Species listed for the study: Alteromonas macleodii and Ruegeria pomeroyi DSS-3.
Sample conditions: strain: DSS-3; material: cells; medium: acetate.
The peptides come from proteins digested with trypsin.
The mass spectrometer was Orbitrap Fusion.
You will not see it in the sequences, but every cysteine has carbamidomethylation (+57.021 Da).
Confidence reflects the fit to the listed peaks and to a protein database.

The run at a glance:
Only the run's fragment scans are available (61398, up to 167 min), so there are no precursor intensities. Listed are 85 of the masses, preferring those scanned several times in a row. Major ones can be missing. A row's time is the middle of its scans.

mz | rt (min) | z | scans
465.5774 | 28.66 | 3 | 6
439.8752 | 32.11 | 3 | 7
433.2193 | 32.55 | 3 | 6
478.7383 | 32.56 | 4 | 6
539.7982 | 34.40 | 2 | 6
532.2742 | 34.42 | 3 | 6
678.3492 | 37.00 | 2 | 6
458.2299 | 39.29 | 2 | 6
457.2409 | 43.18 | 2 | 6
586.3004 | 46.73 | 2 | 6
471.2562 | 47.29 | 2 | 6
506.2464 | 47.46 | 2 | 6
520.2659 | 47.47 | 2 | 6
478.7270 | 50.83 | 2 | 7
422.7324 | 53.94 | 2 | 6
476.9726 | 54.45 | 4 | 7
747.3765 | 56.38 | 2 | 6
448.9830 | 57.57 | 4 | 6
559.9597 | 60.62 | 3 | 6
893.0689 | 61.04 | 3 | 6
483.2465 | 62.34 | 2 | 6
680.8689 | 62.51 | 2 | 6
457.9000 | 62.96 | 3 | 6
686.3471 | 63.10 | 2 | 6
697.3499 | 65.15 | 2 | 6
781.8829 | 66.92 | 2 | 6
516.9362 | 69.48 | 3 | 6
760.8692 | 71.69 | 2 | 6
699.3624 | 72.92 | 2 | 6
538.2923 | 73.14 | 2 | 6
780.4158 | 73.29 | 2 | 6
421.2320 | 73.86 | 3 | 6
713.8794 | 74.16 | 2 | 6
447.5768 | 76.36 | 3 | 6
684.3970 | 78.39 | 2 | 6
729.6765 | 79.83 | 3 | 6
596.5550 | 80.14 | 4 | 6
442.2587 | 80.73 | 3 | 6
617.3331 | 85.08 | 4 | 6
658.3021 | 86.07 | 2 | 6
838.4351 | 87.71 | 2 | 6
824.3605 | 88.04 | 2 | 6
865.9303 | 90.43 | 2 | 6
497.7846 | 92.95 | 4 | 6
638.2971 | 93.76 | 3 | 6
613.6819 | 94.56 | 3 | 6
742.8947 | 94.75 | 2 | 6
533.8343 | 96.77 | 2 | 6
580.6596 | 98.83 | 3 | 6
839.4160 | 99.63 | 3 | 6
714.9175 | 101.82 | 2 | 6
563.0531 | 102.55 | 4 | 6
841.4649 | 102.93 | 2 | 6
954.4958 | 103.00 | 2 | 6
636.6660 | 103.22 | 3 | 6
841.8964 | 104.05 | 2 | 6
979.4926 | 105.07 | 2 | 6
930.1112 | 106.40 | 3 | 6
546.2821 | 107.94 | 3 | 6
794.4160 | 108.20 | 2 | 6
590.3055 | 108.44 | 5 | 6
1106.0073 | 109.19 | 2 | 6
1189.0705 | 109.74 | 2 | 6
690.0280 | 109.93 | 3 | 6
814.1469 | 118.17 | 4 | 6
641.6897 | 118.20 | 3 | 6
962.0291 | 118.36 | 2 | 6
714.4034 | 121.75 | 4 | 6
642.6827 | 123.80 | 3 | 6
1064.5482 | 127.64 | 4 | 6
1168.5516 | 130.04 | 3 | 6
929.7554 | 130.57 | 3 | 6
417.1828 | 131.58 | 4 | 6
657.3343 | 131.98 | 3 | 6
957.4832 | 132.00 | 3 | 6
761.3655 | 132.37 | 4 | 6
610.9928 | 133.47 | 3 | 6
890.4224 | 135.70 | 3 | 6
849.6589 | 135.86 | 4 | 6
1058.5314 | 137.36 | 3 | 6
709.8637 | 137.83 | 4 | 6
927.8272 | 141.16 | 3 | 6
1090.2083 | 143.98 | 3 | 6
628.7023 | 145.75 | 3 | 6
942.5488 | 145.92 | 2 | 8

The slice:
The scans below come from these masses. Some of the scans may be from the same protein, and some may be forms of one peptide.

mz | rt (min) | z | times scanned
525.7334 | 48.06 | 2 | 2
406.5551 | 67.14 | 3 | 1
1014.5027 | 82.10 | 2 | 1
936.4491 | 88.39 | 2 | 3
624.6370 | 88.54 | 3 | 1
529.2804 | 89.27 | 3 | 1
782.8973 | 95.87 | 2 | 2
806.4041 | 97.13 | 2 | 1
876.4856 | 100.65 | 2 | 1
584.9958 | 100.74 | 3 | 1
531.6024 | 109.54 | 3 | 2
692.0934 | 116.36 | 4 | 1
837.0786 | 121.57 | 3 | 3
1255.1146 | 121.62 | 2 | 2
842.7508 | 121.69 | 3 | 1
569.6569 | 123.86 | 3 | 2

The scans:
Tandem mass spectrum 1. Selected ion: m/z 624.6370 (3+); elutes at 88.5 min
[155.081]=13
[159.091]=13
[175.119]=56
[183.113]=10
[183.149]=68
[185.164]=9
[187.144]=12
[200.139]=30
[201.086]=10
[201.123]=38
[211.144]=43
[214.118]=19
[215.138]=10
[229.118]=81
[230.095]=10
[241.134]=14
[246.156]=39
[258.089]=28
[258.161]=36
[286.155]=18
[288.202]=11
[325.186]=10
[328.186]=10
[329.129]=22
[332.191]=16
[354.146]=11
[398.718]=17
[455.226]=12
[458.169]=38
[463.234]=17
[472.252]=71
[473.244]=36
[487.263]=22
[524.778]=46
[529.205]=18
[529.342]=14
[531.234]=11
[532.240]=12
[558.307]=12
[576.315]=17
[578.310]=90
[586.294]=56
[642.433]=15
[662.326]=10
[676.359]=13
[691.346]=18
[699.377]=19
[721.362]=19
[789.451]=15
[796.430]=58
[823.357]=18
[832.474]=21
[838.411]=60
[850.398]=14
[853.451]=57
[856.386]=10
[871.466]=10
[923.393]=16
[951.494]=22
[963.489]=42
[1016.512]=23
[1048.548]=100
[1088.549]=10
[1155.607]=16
Fragment annotation:
- 229.118: b(2)+
- 472.252: y(4)+
- 796.430: y(7)+
- 853.451: y(8)+
- 175.119: y(1)+
- 586.294: y(5)+
- 246.156: y(2)+
- 201.123: a(2)+
- 458.169: internal PCAE
- 1016.512: y(9)+
- 329.129: internal PCA
- 699.377: y(6)+
- 529.205: internal PCAEA
- 398.718: y(7)++
- 455.226: y(4)-NH3+
- 856.386: b(8)+
- 328.186: b(3)+
- 325.186: internal PLN
Top candidate: VEVPCAEAYGPLNPEAR 99%
From: Peptidyl-prolyl cis-trans isomerase (SPOA0438, Q5LKE3)
Probably mixed in: WVLEYAPGSAR (2+), giving b(2)+ 286.155, y(5)+ 487.263, b(5)+ 691.346, y(7)+ 721.362, y(8)+ 850.398, y(9)+ 963.489

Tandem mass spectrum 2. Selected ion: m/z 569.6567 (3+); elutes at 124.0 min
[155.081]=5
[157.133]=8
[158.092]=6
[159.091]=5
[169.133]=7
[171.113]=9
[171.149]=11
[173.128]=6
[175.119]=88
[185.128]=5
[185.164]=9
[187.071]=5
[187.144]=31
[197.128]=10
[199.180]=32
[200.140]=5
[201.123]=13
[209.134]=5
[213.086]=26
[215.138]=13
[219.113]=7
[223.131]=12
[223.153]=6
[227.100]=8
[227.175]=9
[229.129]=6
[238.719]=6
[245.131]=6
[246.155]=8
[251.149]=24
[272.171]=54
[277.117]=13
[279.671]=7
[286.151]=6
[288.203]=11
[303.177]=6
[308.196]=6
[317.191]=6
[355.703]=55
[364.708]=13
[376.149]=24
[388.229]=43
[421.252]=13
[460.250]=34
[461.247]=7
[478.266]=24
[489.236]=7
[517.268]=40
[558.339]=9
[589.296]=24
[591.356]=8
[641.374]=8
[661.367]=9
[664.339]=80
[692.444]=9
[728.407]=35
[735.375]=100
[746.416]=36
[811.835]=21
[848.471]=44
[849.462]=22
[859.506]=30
Fragment annotation:
- 735.375: y(7)+
- 175.119: y(1)+
- 664.339: y(6)+
- 388.229: y(4)+
- 517.268: y(5)+
- 746.416: b(7)+
- 728.407: b(7)-H2O+
- 199.180: internal LL-CO
- 187.144: internal LT-CO
- 859.506: b(8)+
- 251.149: b(2)+
- 215.138: internal LT
- 421.252: b(8)-H2O++
- 364.708: b(7)-H2O++
- 201.123: internal SL
- 277.117: internal FE
- 223.131: b(4)++
- 197.128: internal LT-H2O
- 558.339: b(5)+
- 227.175: internal LL
- 641.374: b(6)-H2O+
- 157.133: internal LA-CO
- 246.155: y(2)+
- 219.113: internal AF
- 279.671: b(5)++
- 308.196: internal LPP
- 173.128: internal SL-CO
- 317.191: y(3)+
- 158.092: y(1)-NH3+
- 223.153: a(2)+
- 229.129: y(2)-NH3+
- 185.128: internal LA
Top candidate: HLPPLTSLLAFEAAAR 99%
From: DNA-binding response regulator, LysR family (SPO3037, Q5LP15)

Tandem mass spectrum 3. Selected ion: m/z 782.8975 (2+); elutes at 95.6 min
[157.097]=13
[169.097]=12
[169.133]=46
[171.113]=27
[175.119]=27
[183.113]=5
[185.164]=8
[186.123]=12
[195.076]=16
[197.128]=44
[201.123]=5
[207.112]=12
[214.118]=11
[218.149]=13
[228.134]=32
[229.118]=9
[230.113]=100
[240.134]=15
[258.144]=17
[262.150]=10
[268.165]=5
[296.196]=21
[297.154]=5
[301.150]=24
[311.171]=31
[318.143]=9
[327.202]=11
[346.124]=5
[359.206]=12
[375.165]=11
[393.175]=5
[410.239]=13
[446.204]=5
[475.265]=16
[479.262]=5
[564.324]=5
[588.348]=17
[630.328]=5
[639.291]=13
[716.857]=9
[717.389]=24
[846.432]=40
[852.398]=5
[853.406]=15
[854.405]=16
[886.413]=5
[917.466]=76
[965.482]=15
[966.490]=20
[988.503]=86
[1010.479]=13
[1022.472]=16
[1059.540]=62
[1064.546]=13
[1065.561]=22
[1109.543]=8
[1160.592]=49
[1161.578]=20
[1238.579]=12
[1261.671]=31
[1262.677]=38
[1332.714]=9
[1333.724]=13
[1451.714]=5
Fragment annotation:
- 988.503: y(9)+
- 917.466: y(8)+
- 1059.540: y(10)+
- 1160.592: y(11)+
- 846.432: y(7)+
- 175.119: y(1)+
- 171.113: b(2)+
- 717.389: y(6)+
- 301.150: internal NVS
- 588.348: y(5)+
- 258.144: b(3)+
- 475.265: y(4)+
- 240.134: b(3)-H2O+
- 214.118: internal AAA
- 327.202: internal LNV
- 262.150: y(2)+
- 630.328: b(7)-H2O+
- 393.175: internal GSFT
- 1451.714: y(14)+
Top candidate: LGSFTAAAEELNVSR 99%
From: DNA-binding response regulator, LysR family (SPO3037, Q5LP15)

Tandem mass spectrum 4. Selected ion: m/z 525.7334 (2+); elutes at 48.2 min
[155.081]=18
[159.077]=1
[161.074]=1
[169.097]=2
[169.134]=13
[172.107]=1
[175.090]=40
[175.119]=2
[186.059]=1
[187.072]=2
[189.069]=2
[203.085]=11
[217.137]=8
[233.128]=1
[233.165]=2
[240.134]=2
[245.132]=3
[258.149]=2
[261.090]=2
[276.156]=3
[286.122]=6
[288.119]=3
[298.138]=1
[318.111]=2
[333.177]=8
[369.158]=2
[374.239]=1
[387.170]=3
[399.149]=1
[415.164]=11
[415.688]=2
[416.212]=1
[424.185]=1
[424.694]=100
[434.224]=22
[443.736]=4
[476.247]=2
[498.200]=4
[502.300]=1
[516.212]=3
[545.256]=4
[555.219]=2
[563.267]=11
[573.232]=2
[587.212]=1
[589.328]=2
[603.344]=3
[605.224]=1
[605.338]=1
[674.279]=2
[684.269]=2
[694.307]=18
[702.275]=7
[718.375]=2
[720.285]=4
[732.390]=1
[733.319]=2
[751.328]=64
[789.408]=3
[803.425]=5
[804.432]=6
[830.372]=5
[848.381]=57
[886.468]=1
Fragment annotation:
- 424.694: y(8)++
- 751.328: y(7)+
- 848.381: y(8)+
- 175.090: a(2)+
- 434.224: y(4)+
- 155.081: internal PG
- 694.307: y(6)+
- 563.267: y(5)+
- 203.085: b(2)+
- 415.164: internal PGME
- 333.177: y(3)+
- 286.122: internal MPG
- 830.372: y(8)-H2O+
- 545.256: y(5)-H2O+
- 516.212: internal PGMET
- 288.119: internal ETG
- 276.156: y(2)+
- 415.688: y(8)-H2O++
- 261.090: internal ME
- 573.232: internal PGMETG
- 733.319: y(7)-H2O+
- 187.072: internal GE
- 318.111: internal GME
- 189.069: internal GM
- 416.212: y(4)-H2O+
- 161.074: internal GM-CO
- 159.077: internal TG
Top candidate: AMPGMETGEK 99%
From: Peptidyl-prolyl cis-trans isomerase (SPOA0438, Q5LKE3)

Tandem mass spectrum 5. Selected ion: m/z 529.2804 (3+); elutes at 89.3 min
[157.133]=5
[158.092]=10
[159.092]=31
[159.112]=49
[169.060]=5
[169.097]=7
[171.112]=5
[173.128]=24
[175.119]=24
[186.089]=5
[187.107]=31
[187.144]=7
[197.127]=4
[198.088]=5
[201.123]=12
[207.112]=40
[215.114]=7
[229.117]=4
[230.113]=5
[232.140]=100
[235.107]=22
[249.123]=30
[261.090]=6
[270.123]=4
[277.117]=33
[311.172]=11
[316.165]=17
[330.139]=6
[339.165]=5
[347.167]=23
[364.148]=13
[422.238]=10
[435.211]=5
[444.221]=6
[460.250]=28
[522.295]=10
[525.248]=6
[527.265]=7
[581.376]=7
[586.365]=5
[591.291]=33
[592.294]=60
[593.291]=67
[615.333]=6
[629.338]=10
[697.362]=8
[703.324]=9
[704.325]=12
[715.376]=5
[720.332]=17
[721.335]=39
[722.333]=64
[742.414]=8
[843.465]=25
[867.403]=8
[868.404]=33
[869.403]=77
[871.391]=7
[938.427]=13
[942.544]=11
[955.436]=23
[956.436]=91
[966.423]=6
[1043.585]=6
Fragment annotation:
- 159.092: immonium W
- 843.465: y(7)+
- 942.544: y(8)+
- 522.295: y(9)++
- 422.238: y(7)++
- 629.338: y(5)+
- 742.414: y(6)+
- 1043.585: y(9)+
- 525.248: b(5)-H2O+
- 615.333: y(10)++
- 169.060: b(2)-H2O+
- 339.165: b(4)-H2O+
Top candidate: EGGLWTVTLNRPDK 90%
From: Enoyl-CoA hydratase/isomerase family protein (SPO3439, Q5LMX3)

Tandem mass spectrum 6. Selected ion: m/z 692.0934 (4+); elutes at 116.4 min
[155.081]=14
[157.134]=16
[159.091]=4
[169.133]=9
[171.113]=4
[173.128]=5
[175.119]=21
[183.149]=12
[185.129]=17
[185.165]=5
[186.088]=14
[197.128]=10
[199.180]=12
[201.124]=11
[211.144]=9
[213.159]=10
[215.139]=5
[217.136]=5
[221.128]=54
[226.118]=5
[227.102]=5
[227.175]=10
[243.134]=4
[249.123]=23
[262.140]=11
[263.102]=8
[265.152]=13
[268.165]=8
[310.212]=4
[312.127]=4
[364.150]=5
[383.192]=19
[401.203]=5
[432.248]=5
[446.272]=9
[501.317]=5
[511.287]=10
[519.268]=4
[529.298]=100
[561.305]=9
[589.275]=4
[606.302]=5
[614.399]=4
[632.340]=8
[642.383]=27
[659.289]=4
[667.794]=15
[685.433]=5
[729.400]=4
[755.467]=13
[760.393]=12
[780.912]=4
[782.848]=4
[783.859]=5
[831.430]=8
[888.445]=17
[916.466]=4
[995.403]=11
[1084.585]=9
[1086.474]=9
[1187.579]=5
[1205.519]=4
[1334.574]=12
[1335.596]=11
Fragment annotation:
- 529.298: y(5)+
- 221.128: a(2)+
- 642.383: y(6)+
- 249.123: b(2)+
- 383.192: internal PGLD
- 667.794: b(12)++
- 186.088: internal GQ
- 155.081: internal PG
- 265.152: y(5)++
- 755.467: y(7)+
- 183.149: internal PL-CO
- 1334.574: b(12)+
- 201.124: internal TV
- 995.403: b(9)+
- 262.140: y(2)+
- 511.287: y(5)-H2O+
- 1084.585: y(11)+
- 211.144: internal PL
- 263.102: internal FD
- 268.165: internal IPG
- 215.139: internal LE-CO
- 173.128: internal TV-CO
- 1187.579: b(23)-NH3++
- 432.248: y(4)+
- 364.150: b(3)+
- 780.912: y(15)++
- 171.113: internal GL
- 243.134: internal LE
- 782.848: b(14)-H2O++
- 659.289: b(12)-NH3++
Top candidate: TFDSSEGRDPLEFTVGSGQIIPGLDK 90%
From: Peptidyl-prolyl cis-trans isomerase (SPOA0438, Q5LKE3)
Probably mixed in: LLLTLAGLTCQGAQADTAVR (3+), giving y(1)+ 175.119, b(2)+ 227.175, y(4)+ 446.272, y(6)+ 632.340, y(7)+ 760.393, y(8)+ 831.430

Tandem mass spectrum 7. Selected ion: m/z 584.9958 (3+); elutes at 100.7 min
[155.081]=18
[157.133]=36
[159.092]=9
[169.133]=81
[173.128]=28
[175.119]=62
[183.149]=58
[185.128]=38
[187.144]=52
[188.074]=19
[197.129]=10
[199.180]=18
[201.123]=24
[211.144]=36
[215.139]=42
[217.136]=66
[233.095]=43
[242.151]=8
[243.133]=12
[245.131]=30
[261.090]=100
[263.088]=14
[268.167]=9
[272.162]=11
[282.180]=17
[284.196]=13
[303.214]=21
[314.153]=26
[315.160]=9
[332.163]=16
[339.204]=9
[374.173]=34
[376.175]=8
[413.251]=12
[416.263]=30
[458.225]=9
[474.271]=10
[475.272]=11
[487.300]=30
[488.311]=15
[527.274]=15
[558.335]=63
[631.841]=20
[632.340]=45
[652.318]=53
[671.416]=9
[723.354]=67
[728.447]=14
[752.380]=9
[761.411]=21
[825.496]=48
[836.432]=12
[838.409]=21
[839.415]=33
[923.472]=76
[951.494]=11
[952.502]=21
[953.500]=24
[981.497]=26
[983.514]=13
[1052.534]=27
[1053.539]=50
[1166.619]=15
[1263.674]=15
Fragment annotation:
- 558.335: y(6)+
- 175.119: y(1)+
- 825.496: y(9)+
- 185.128: b(2)+
- 157.133: a(2)+
- 416.263: y(4)+
- 487.300: y(5)+
- 728.447: y(8)+
- 284.196: b(3)+
- 413.251: y(9)++
- 671.416: y(7)+
Top candidate: ALVADSLAADPGIAAGIAR selected as M+1 99%
From: Enoyl-CoA hydratase/isomerase family protein (SPO3439, Q5LMX3)

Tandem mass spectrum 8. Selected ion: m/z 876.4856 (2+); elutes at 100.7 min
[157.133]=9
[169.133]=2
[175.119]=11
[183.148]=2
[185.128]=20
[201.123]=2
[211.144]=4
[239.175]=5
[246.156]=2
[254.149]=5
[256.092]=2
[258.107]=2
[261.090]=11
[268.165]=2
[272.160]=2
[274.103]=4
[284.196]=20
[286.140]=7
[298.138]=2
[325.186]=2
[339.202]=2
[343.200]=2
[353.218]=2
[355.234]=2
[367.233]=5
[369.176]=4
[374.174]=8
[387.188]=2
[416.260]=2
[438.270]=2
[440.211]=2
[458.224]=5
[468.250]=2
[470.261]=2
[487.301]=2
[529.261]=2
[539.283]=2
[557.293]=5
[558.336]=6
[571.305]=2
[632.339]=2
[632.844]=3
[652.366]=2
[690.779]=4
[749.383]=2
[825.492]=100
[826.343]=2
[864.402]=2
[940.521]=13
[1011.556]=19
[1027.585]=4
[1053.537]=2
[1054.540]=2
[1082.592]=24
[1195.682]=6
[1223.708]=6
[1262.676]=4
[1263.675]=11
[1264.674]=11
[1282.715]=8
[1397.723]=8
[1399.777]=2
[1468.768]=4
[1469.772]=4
Fragment annotation:
- 825.492: y(9)+
- 1082.592: y(12)+
- 185.128: b(2)+
- 284.196: b(3)+
- 1011.556: y(11)+
- 940.521: y(10)+
- 175.119: y(1)+
- 157.133: a(2)+
- 1282.715: y(14)+
- 286.140: internal VAD
- 1195.682: y(13)+
- 558.336: y(6)+
- 254.149: internal SLA-H2O
- 557.293: b(6)+
- 1469.772: y(16)+ isotope
- 1468.768: y(16)+
- 274.103: internal ADS
- 416.260: y(4)+
- 272.160: internal SLA
- 470.261: b(5)+
- 268.165: internal PGI
- 487.301: y(5)+
- 355.234: b(4)+
- 246.156: y(2)+
- 539.283: b(6)-H2O+
- 201.123: internal SL
- 387.188: internal ADSL
- 339.202: internal PGIA
- 343.200: internal SLAA
- 652.366: b(7)-H2O+
- 256.092: internal ADS-H2O
- 258.107: internal AAD
Top candidate: ALVADSLAADPGIAAGIAR 99%
From: Enoyl-CoA hydratase/isomerase family protein (SPO3439, Q5LMX3)

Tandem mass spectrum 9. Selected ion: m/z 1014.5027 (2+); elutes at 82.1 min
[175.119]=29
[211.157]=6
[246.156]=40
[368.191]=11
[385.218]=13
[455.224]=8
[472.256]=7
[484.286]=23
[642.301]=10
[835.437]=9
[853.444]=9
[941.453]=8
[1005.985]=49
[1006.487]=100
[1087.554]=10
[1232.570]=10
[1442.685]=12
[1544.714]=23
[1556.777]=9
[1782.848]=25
Relative to scan 1, the neutral mass is about 156.10 Da heavier. The peaks in common include that scan's y(1)+, y(2)+, y(4)+ and y(8)+. Moved by the same mass: scan 1's b(2)+ to 385.218 (b(3)+ here), b(3)+ to 484.286 (b(4)+ here).
Fragment annotation:
- 1006.487: p-NH3++ isotope
- 1005.985: p-NH3++
- 246.156: y(2)+
- 175.119: y(1)+
- 1782.848: b(16)+
- 484.286: b(4)+
- 1544.714: y(14)+
- 385.218: b(3)+
- 368.191: b(3)-NH3+
- 1087.554: y(10)+
- 1232.570: b(11)+
- 835.437: y(8)-H2O+
- 853.444: y(8)+
- 455.224: y(4)-NH3+
- 941.453: b(8)+
- 472.256: y(4)+
Top candidate: RVEVPCAEAYGPLNPEAR 99%
From: Peptidyl-prolyl cis-trans isomerase (SPOA0438, Q5LKE3)

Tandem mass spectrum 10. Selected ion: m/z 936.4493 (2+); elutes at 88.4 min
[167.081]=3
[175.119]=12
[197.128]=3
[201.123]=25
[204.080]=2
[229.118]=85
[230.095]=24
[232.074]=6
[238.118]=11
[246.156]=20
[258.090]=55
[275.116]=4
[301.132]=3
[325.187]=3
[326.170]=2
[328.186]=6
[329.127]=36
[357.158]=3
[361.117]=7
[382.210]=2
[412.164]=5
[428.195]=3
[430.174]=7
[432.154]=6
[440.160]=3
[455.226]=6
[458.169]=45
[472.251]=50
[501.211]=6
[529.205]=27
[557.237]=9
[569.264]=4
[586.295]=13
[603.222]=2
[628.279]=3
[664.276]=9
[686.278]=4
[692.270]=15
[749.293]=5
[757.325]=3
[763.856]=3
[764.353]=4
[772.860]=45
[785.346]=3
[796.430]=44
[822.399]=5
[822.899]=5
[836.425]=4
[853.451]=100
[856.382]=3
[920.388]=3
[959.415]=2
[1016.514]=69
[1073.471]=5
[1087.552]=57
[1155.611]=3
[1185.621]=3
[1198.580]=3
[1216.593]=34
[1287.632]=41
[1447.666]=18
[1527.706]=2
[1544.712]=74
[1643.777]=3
Same neutral mass as scan 1, in a different charge state and at about the same time. Shared peaks include that scan's b(8)+, y(1)+, y(2)+, y(4)+, y(5)+, y(7)+, y(8)+ and y(9)+.
Fragment annotation:
- 853.451: y(8)+
- 229.118: b(2)+
- 1544.712: y(14)+
- 1016.514: y(9)+
- 1087.552: y(10)+
- 258.090: internal PC
- 472.251: y(4)+
- 458.169: internal PCAE
- 772.860: y(14)++
- 796.430: y(7)+
- 1287.632: y(12)+
- 329.127: internal PCA
- 1216.593: y(11)+
- 529.205: internal PCAEA
- 201.123: a(2)+
- 230.095: internal PC-CO
- 246.156: y(2)+
- 1447.666: y(13)+
- 692.270: internal PCAEAY
- 586.295: y(5)+
- 175.119: y(1)+
- 361.117: internal CAE
- 328.186: b(3)+
- 455.226: y(4)-NH3+
- 432.154: internal CAEA
- 232.074: internal CA
- 822.899: y(15)++ isotope
- 822.399: y(15)++
- 836.425: y(8)-NH3+
- 764.353: y(14)-NH3++
- 569.264: y(5)-NH3+
- 763.856: y(14)-H2O++
- 1198.580: y(11)-H2O+
- 785.346: b(7)+
- 856.382: b(8)+
- 357.158: internal VPC
- 428.195: internal VPCA
- 325.187: internal PLN
- 1643.777: y(15)+
- 197.128: internal VP
- 204.080: internal CA-CO
- 326.170: internal EVP
- 382.210: internal GPLN
Top candidate: VEVPCAEAYGPLNPEAR 99%
From: Peptidyl-prolyl cis-trans isomerase (SPOA0438, Q5LKE3)

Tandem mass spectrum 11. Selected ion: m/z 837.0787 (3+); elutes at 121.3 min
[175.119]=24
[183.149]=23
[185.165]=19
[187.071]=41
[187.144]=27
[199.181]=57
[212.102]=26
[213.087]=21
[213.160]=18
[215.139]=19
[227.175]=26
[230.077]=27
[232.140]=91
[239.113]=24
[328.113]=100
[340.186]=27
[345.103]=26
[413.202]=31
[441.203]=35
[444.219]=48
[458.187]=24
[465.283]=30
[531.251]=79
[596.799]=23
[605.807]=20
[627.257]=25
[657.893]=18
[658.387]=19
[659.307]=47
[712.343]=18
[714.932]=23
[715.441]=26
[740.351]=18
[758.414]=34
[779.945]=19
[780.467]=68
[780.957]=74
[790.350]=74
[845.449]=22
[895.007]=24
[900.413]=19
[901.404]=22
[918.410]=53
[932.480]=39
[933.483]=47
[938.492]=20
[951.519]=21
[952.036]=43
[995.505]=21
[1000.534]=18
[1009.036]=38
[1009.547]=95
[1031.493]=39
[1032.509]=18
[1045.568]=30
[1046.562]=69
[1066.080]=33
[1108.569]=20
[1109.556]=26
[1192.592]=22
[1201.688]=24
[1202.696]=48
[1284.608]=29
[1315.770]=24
Fragment annotation:
- 328.113: internal PDD
- 232.140: y(2)+
- 531.251: y(5)+
- 790.350: y(7)+
- 918.410: y(8)+
- 444.219: y(4)+
- 659.307: y(6)+
- 933.483: y(17)-NH3++
- 187.071: b(2)+
- 1031.493: y(9)+
- 340.186: internal PLE
- 627.257: b(6)+
- 175.119: y(1)+
- 740.351: b(7)+
Top candidate: EGIPDDIPLELGTQLQMQSPDGR 99%
From: Peptidyl-prolyl cis-trans isomerase (SPOA0438, Q5LKE3)

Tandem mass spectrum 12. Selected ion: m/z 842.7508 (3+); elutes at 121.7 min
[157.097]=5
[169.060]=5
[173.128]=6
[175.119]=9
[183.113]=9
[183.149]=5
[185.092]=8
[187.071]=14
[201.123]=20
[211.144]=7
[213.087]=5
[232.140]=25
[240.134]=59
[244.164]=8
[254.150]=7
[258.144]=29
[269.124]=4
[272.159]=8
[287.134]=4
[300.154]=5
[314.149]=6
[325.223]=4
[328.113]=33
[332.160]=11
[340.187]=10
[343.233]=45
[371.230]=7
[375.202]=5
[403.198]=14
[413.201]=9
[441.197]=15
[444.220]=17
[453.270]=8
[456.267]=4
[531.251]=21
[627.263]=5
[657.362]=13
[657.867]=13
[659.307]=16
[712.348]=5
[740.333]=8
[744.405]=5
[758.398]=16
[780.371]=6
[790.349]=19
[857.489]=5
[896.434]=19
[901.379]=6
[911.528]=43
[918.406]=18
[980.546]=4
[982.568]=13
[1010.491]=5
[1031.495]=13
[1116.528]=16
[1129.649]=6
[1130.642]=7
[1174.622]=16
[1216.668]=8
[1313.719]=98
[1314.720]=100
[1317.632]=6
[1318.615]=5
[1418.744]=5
Fragment annotation:
- 328.113: internal PDD
- 232.140: y(2)+
- 531.251: y(5)+
- 790.349: y(7)+
- 918.406: y(8)+
- 444.220: y(4)+
- 659.307: y(6)+
- 441.197: internal IPDD
- 187.071: b(2)+
- 1031.495: y(9)+
- 175.119: y(1)+
- 272.159: a(3)+
- 901.379: y(8)-NH3+
- 1317.632: y(12)+
- 780.371: y(14)++
- 627.263: b(6)+
- 169.060: b(2)-H2O+
- 300.154: b(3)+
- 269.124: internal GTQ-H2O
- 287.134: internal GTQ
Top candidate: EGIPDDIP(+15.99)LELGTQLQMQSPDGR selected as M+1 85%
From: Peptidyl-prolyl cis-trans isomerase (SPOA0438, Q5LKE3)

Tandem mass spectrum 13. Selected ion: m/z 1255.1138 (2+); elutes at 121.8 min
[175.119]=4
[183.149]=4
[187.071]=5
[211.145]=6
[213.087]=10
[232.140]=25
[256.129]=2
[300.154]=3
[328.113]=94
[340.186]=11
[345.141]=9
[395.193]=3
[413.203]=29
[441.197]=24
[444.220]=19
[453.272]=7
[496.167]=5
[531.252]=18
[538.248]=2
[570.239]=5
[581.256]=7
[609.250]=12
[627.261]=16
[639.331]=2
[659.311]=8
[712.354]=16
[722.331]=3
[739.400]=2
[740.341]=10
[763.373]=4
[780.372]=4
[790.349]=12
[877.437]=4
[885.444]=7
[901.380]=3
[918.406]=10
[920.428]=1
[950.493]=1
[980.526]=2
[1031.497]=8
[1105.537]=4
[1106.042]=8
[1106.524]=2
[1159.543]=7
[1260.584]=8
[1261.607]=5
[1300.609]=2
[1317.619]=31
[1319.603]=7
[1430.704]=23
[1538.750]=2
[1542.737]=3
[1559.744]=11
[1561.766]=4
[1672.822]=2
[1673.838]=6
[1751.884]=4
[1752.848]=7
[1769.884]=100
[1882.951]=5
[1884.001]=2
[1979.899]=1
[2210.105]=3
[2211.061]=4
The same neutral mass as scan 11, at another charge and at about the same time. Recurring here: scan 11's y(1)+, y(2)+, y(4)+, y(5)+, y(6)+, y(7)+, y(8)+ and y(9)+.
Fragment annotation:
- 1769.884: y(16)+
- 328.113: internal PDD
- 1317.619: y(12)+
- 232.140: y(2)+
- 441.197: internal IPDD
- 1430.704: y(13)+
- 444.220: y(4)+
- 531.252: y(5)+
- 627.261: b(6)+
- 712.354: a(7)+
- 609.250: b(6)-H2O+
- 790.349: y(7)+
- 340.186: internal PLE
- 1559.744: y(14)+
- 213.087: internal PD
- 918.406: y(8)+
- 740.341: b(7)+
- 659.311: y(6)+
- 1260.584: y(11)+
- 1106.042: y(20)++ isotope
- 1031.497: y(9)+
- 453.272: internal IPLE
- 1159.543: y(10)+
- 885.444: y(16)++
- 1752.848: y(16)-NH3+
- 211.145: internal IP
- 1882.951: y(17)+
- 187.071: b(2)+
- 780.372: y(14)++
- 183.149: internal IP-CO
- 175.119: y(1)+
- 1105.537: y(20)++
- 1751.884: y(16)-H2O+
- 1542.737: y(14)-NH3+
- 901.380: y(8)-NH3+
- 722.331: b(7)-H2O+
- 300.154: b(3)+
- 538.248: internal PDDIP
- 1300.609: y(12)-NH3+
- 1672.822: y(15)+
- 950.493: b(9)+
Top candidate: EGIPDDIPLELGTQLQMQSPDGR 99%
From: Peptidyl-prolyl cis-trans isomerase (SPOA0438, Q5LKE3)

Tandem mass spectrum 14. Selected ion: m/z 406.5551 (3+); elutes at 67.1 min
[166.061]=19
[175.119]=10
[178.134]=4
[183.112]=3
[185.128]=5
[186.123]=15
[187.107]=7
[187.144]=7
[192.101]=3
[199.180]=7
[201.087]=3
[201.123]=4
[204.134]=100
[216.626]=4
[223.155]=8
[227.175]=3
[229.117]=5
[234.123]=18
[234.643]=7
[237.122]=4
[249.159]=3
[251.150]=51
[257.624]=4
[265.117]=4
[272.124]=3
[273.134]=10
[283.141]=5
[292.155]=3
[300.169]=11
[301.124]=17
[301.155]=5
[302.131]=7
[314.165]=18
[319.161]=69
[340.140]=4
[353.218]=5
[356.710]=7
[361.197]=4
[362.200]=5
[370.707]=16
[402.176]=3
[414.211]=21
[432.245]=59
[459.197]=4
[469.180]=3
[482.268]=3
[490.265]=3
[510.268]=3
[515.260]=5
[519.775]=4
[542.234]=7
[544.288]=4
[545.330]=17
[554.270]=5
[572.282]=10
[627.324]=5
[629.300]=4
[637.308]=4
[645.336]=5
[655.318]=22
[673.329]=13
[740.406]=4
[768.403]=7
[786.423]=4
Fragment annotation:
- 204.134: y(2)+
- 319.161: y(3)+
- 432.245: y(4)+
- 251.150: b(2)+
- 655.318: b(6)-H2O+
- 414.211: b(3)+
- 545.330: y(5)+
- 186.123: y(2)-H2O+
- 673.329: b(6)+
- 572.282: b(5)+
- 223.155: a(2)+
- 768.403: b(7)-H2O+
- 199.180: internal LL-CO
- 187.107: y(2)-NH3+
- 302.131: y(3)-NH3+
- 554.270: b(5)-H2O+
- 229.117: internal LD
- 515.260: b(4)+
- 645.336: a(6)+
- 459.197: internal HYTG
- 544.288: a(5)+
- 265.117: internal YT
- 237.122: internal YT-CO
- 216.626: y(4)++
- 201.123: internal LD-CO
- 402.176: internal HYT
- 227.175: internal LL
Top candidate: IHYTGTLLDGK 99%
From: Peptidyl-prolyl cis-trans isomerase (SPOA0438, Q5LKE3)

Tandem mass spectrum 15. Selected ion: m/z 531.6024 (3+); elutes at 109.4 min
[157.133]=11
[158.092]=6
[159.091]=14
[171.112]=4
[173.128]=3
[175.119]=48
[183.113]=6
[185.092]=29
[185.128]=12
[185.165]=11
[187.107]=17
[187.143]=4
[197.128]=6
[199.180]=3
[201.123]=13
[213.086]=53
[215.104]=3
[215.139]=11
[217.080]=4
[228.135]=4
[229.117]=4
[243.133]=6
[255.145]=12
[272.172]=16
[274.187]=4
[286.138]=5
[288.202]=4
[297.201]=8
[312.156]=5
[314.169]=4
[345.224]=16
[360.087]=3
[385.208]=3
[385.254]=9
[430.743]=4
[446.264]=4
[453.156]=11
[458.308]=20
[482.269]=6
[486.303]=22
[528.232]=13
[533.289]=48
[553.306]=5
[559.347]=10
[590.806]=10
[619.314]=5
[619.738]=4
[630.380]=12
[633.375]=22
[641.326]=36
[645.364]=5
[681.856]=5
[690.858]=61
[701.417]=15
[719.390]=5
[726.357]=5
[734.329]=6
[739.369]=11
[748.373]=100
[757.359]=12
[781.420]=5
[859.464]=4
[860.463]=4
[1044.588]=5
Fragment annotation: -
Top candidate: unidentified

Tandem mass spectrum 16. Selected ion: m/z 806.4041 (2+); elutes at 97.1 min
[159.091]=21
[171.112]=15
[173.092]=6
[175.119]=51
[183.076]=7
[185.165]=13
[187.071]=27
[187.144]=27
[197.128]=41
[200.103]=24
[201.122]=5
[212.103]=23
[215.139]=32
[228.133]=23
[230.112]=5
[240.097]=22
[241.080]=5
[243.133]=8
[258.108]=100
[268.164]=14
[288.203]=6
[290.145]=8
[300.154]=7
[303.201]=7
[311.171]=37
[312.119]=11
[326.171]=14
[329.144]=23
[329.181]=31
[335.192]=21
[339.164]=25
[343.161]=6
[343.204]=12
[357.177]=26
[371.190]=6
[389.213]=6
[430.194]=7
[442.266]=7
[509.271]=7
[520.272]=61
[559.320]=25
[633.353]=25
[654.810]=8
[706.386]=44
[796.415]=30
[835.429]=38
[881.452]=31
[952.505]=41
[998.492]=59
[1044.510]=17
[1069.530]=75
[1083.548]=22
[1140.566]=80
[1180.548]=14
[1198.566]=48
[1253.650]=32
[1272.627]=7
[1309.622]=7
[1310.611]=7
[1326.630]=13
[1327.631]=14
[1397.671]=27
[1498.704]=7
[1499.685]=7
Fragment annotation:
- 1069.530: y(9)+
- 998.492: y(8)+
- 175.119: y(1)+
- 1198.566: y(10)+
- 706.386: y(6)+
- 197.128: b(2)-H2O+
- 835.429: y(7)+
- 215.139: b(2)+
- 187.144: a(2)+
- 1397.671: y(12)+
- 559.320: y(5)+
- 329.144: internal AQE
- 268.164: b(3)-H2O+
- 1327.631: y(11)+ isotope
- 1326.630: y(11)+
- 654.810: y(11)-H2O++
- 290.145: y(2)+
- 430.194: internal TAQE
- 1498.704: y(13)+
- 389.213: y(3)+
Top candidate: ITAQEAYEFGLVDR 99%
From: Enoyl-CoA hydratase/isomerase family protein (SPO3439, Q5LMX3)
Probably mixed in: EGAVLGMGVYIGQSTK (2+), giving b(2)+ 187.071, b(3)+ 258.108, y(3)+ 335.192, b(4)+ 357.177, y(5)+ 520.272, y(6)+ 633.353, y(7)+ 796.415, y(9)+ 952.505, y(10)+ 1083.548, y(11)+ 1140.566, y(12)+ 1253.650

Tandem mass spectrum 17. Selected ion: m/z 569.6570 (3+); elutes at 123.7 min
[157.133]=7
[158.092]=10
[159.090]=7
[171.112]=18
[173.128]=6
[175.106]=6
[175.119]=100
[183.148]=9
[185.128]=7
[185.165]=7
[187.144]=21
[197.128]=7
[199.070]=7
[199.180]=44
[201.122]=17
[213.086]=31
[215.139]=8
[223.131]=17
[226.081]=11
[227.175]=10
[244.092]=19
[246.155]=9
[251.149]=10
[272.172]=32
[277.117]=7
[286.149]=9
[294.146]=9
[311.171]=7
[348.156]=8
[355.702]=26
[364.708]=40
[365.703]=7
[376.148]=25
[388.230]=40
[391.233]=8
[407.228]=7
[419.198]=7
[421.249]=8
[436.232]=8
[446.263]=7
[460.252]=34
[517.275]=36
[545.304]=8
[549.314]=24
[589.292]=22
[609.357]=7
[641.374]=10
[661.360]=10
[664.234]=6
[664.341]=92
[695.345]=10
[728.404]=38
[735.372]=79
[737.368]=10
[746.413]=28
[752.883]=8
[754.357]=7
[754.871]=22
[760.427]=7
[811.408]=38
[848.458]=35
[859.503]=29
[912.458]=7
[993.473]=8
The same precursor as scan 2 and at about the same time. Shared peaks include scan 2's b(7)+, b(8)+, y(1)+, y(2)+, y(4)+, y(5)+, y(6)+ and y(7)+.
Fragment annotation:
- 175.119: y(1)+
- 664.341: y(6)+
- 735.372: y(7)+
- 199.180: internal LL-CO
- 388.230: y(4)+
- 364.708: b(7)-H2O++
- 728.404: b(7)-H2O+
- 517.275: y(5)+
- 848.458: y(8)+
- 859.503: b(8)+
- 746.413: b(7)+
- 187.144: internal LT-CO
- 223.131: b(4)++
- 201.122: internal SL
- 158.092: y(1)-NH3+
- 251.149: b(2)+
- 227.175: internal LL
- 641.374: b(6)-H2O+
- 246.155: y(2)+
- 215.139: internal LT
- 348.156: internal AFE
- 421.249: b(8)-H2O++
- 197.128: internal LT-H2O
- 609.357: internal PPLTSL
- 185.128: internal LA
- 157.133: internal LA-CO
- 277.117: internal FE
- 173.128: internal SL-CO
Top candidate: HLPPLTSLLAFEAAAR 99%
From: DNA-binding response regulator, LysR family (SPO3037, Q5LP15)

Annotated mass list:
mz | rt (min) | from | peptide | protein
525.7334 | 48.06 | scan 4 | AMPGMETGEK | Peptidyl-prolyl cis-trans isomerase (Q5LKE3)
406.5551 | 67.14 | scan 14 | IHYTGTLLDGK | Peptidyl-prolyl cis-trans isomerase (Q5LKE3)
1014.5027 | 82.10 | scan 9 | RVEVPCAEAYGPLNPEAR | Peptidyl-prolyl cis-trans isomerase (Q5LKE3)
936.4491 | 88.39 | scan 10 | VEVPCAEAYGPLNPEAR | Peptidyl-prolyl cis-trans isomerase (Q5LKE3)
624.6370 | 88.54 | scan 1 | VEVPCAEAYGPLNPEAR | Peptidyl-prolyl cis-trans isomerase (Q5LKE3)
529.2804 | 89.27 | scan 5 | EGGLWTVTLNRPDK | Enoyl-CoA hydratase/isomerase family protein (Q5LMX3)
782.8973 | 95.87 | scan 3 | LGSFTAAAEELNVSR | DNA-binding response regulator, LysR family (Q5LP15)
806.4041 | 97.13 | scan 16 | ITAQEAYEFGLVDR | Enoyl-CoA hydratase/isomerase family protein (Q5LMX3)
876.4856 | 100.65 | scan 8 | ALVADSLAADPGIAAGIAR | Enoyl-CoA hydratase/isomerase family protein (Q5LMX3)
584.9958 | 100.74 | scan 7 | ALVADSLAADPGIAAGIAR selected as M+1 | Enoyl-CoA hydratase/isomerase family protein (Q5LMX3)
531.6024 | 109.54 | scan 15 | not assigned | -
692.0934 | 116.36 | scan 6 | TFDSSEGRDPLEFTVGSGQIIPGLDK | Peptidyl-prolyl cis-trans isomerase (Q5LKE3)
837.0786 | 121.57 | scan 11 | EGIPDDIPLELGTQLQMQSPDGR | Peptidyl-prolyl cis-trans isomerase (Q5LKE3)
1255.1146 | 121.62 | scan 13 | EGIPDDIPLELGTQLQMQSPDGR | Peptidyl-prolyl cis-trans isomerase (Q5LKE3)
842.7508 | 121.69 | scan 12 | EGIPDDIP(+15.99)LELGTQLQMQSPDGR selected as M+1 | Peptidyl-prolyl cis-trans isomerase (Q5LKE3)
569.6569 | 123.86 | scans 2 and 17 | HLPPLTSLLAFEAAAR | DNA-binding response regulator, LysR family (Q5LP15)

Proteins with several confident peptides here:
- Scans 1, 4, 6, 9, 10, 11, 12, 13 and 14: 6 peptides of Peptidyl-prolyl cis-trans isomerase (SPOA0438, Q5LKE3). These scans cover residues 12-58, 60-77 and 83-105 of its 142 residues.
- Scans 2, 3 and 17: 2 peptides of DNA-binding response regulator, LysR family (SPO3037, Q5LP15). These scans cover residues 7-37 of its 269 residues.
- Scans 5, 7, 8 and 16: 3 peptides of Enoyl-CoA hydratase/isomerase family protein (SPO3439, Q5LMX3). These scans cover residues 7-20, 155-168 and 181-199 of its 202 residues.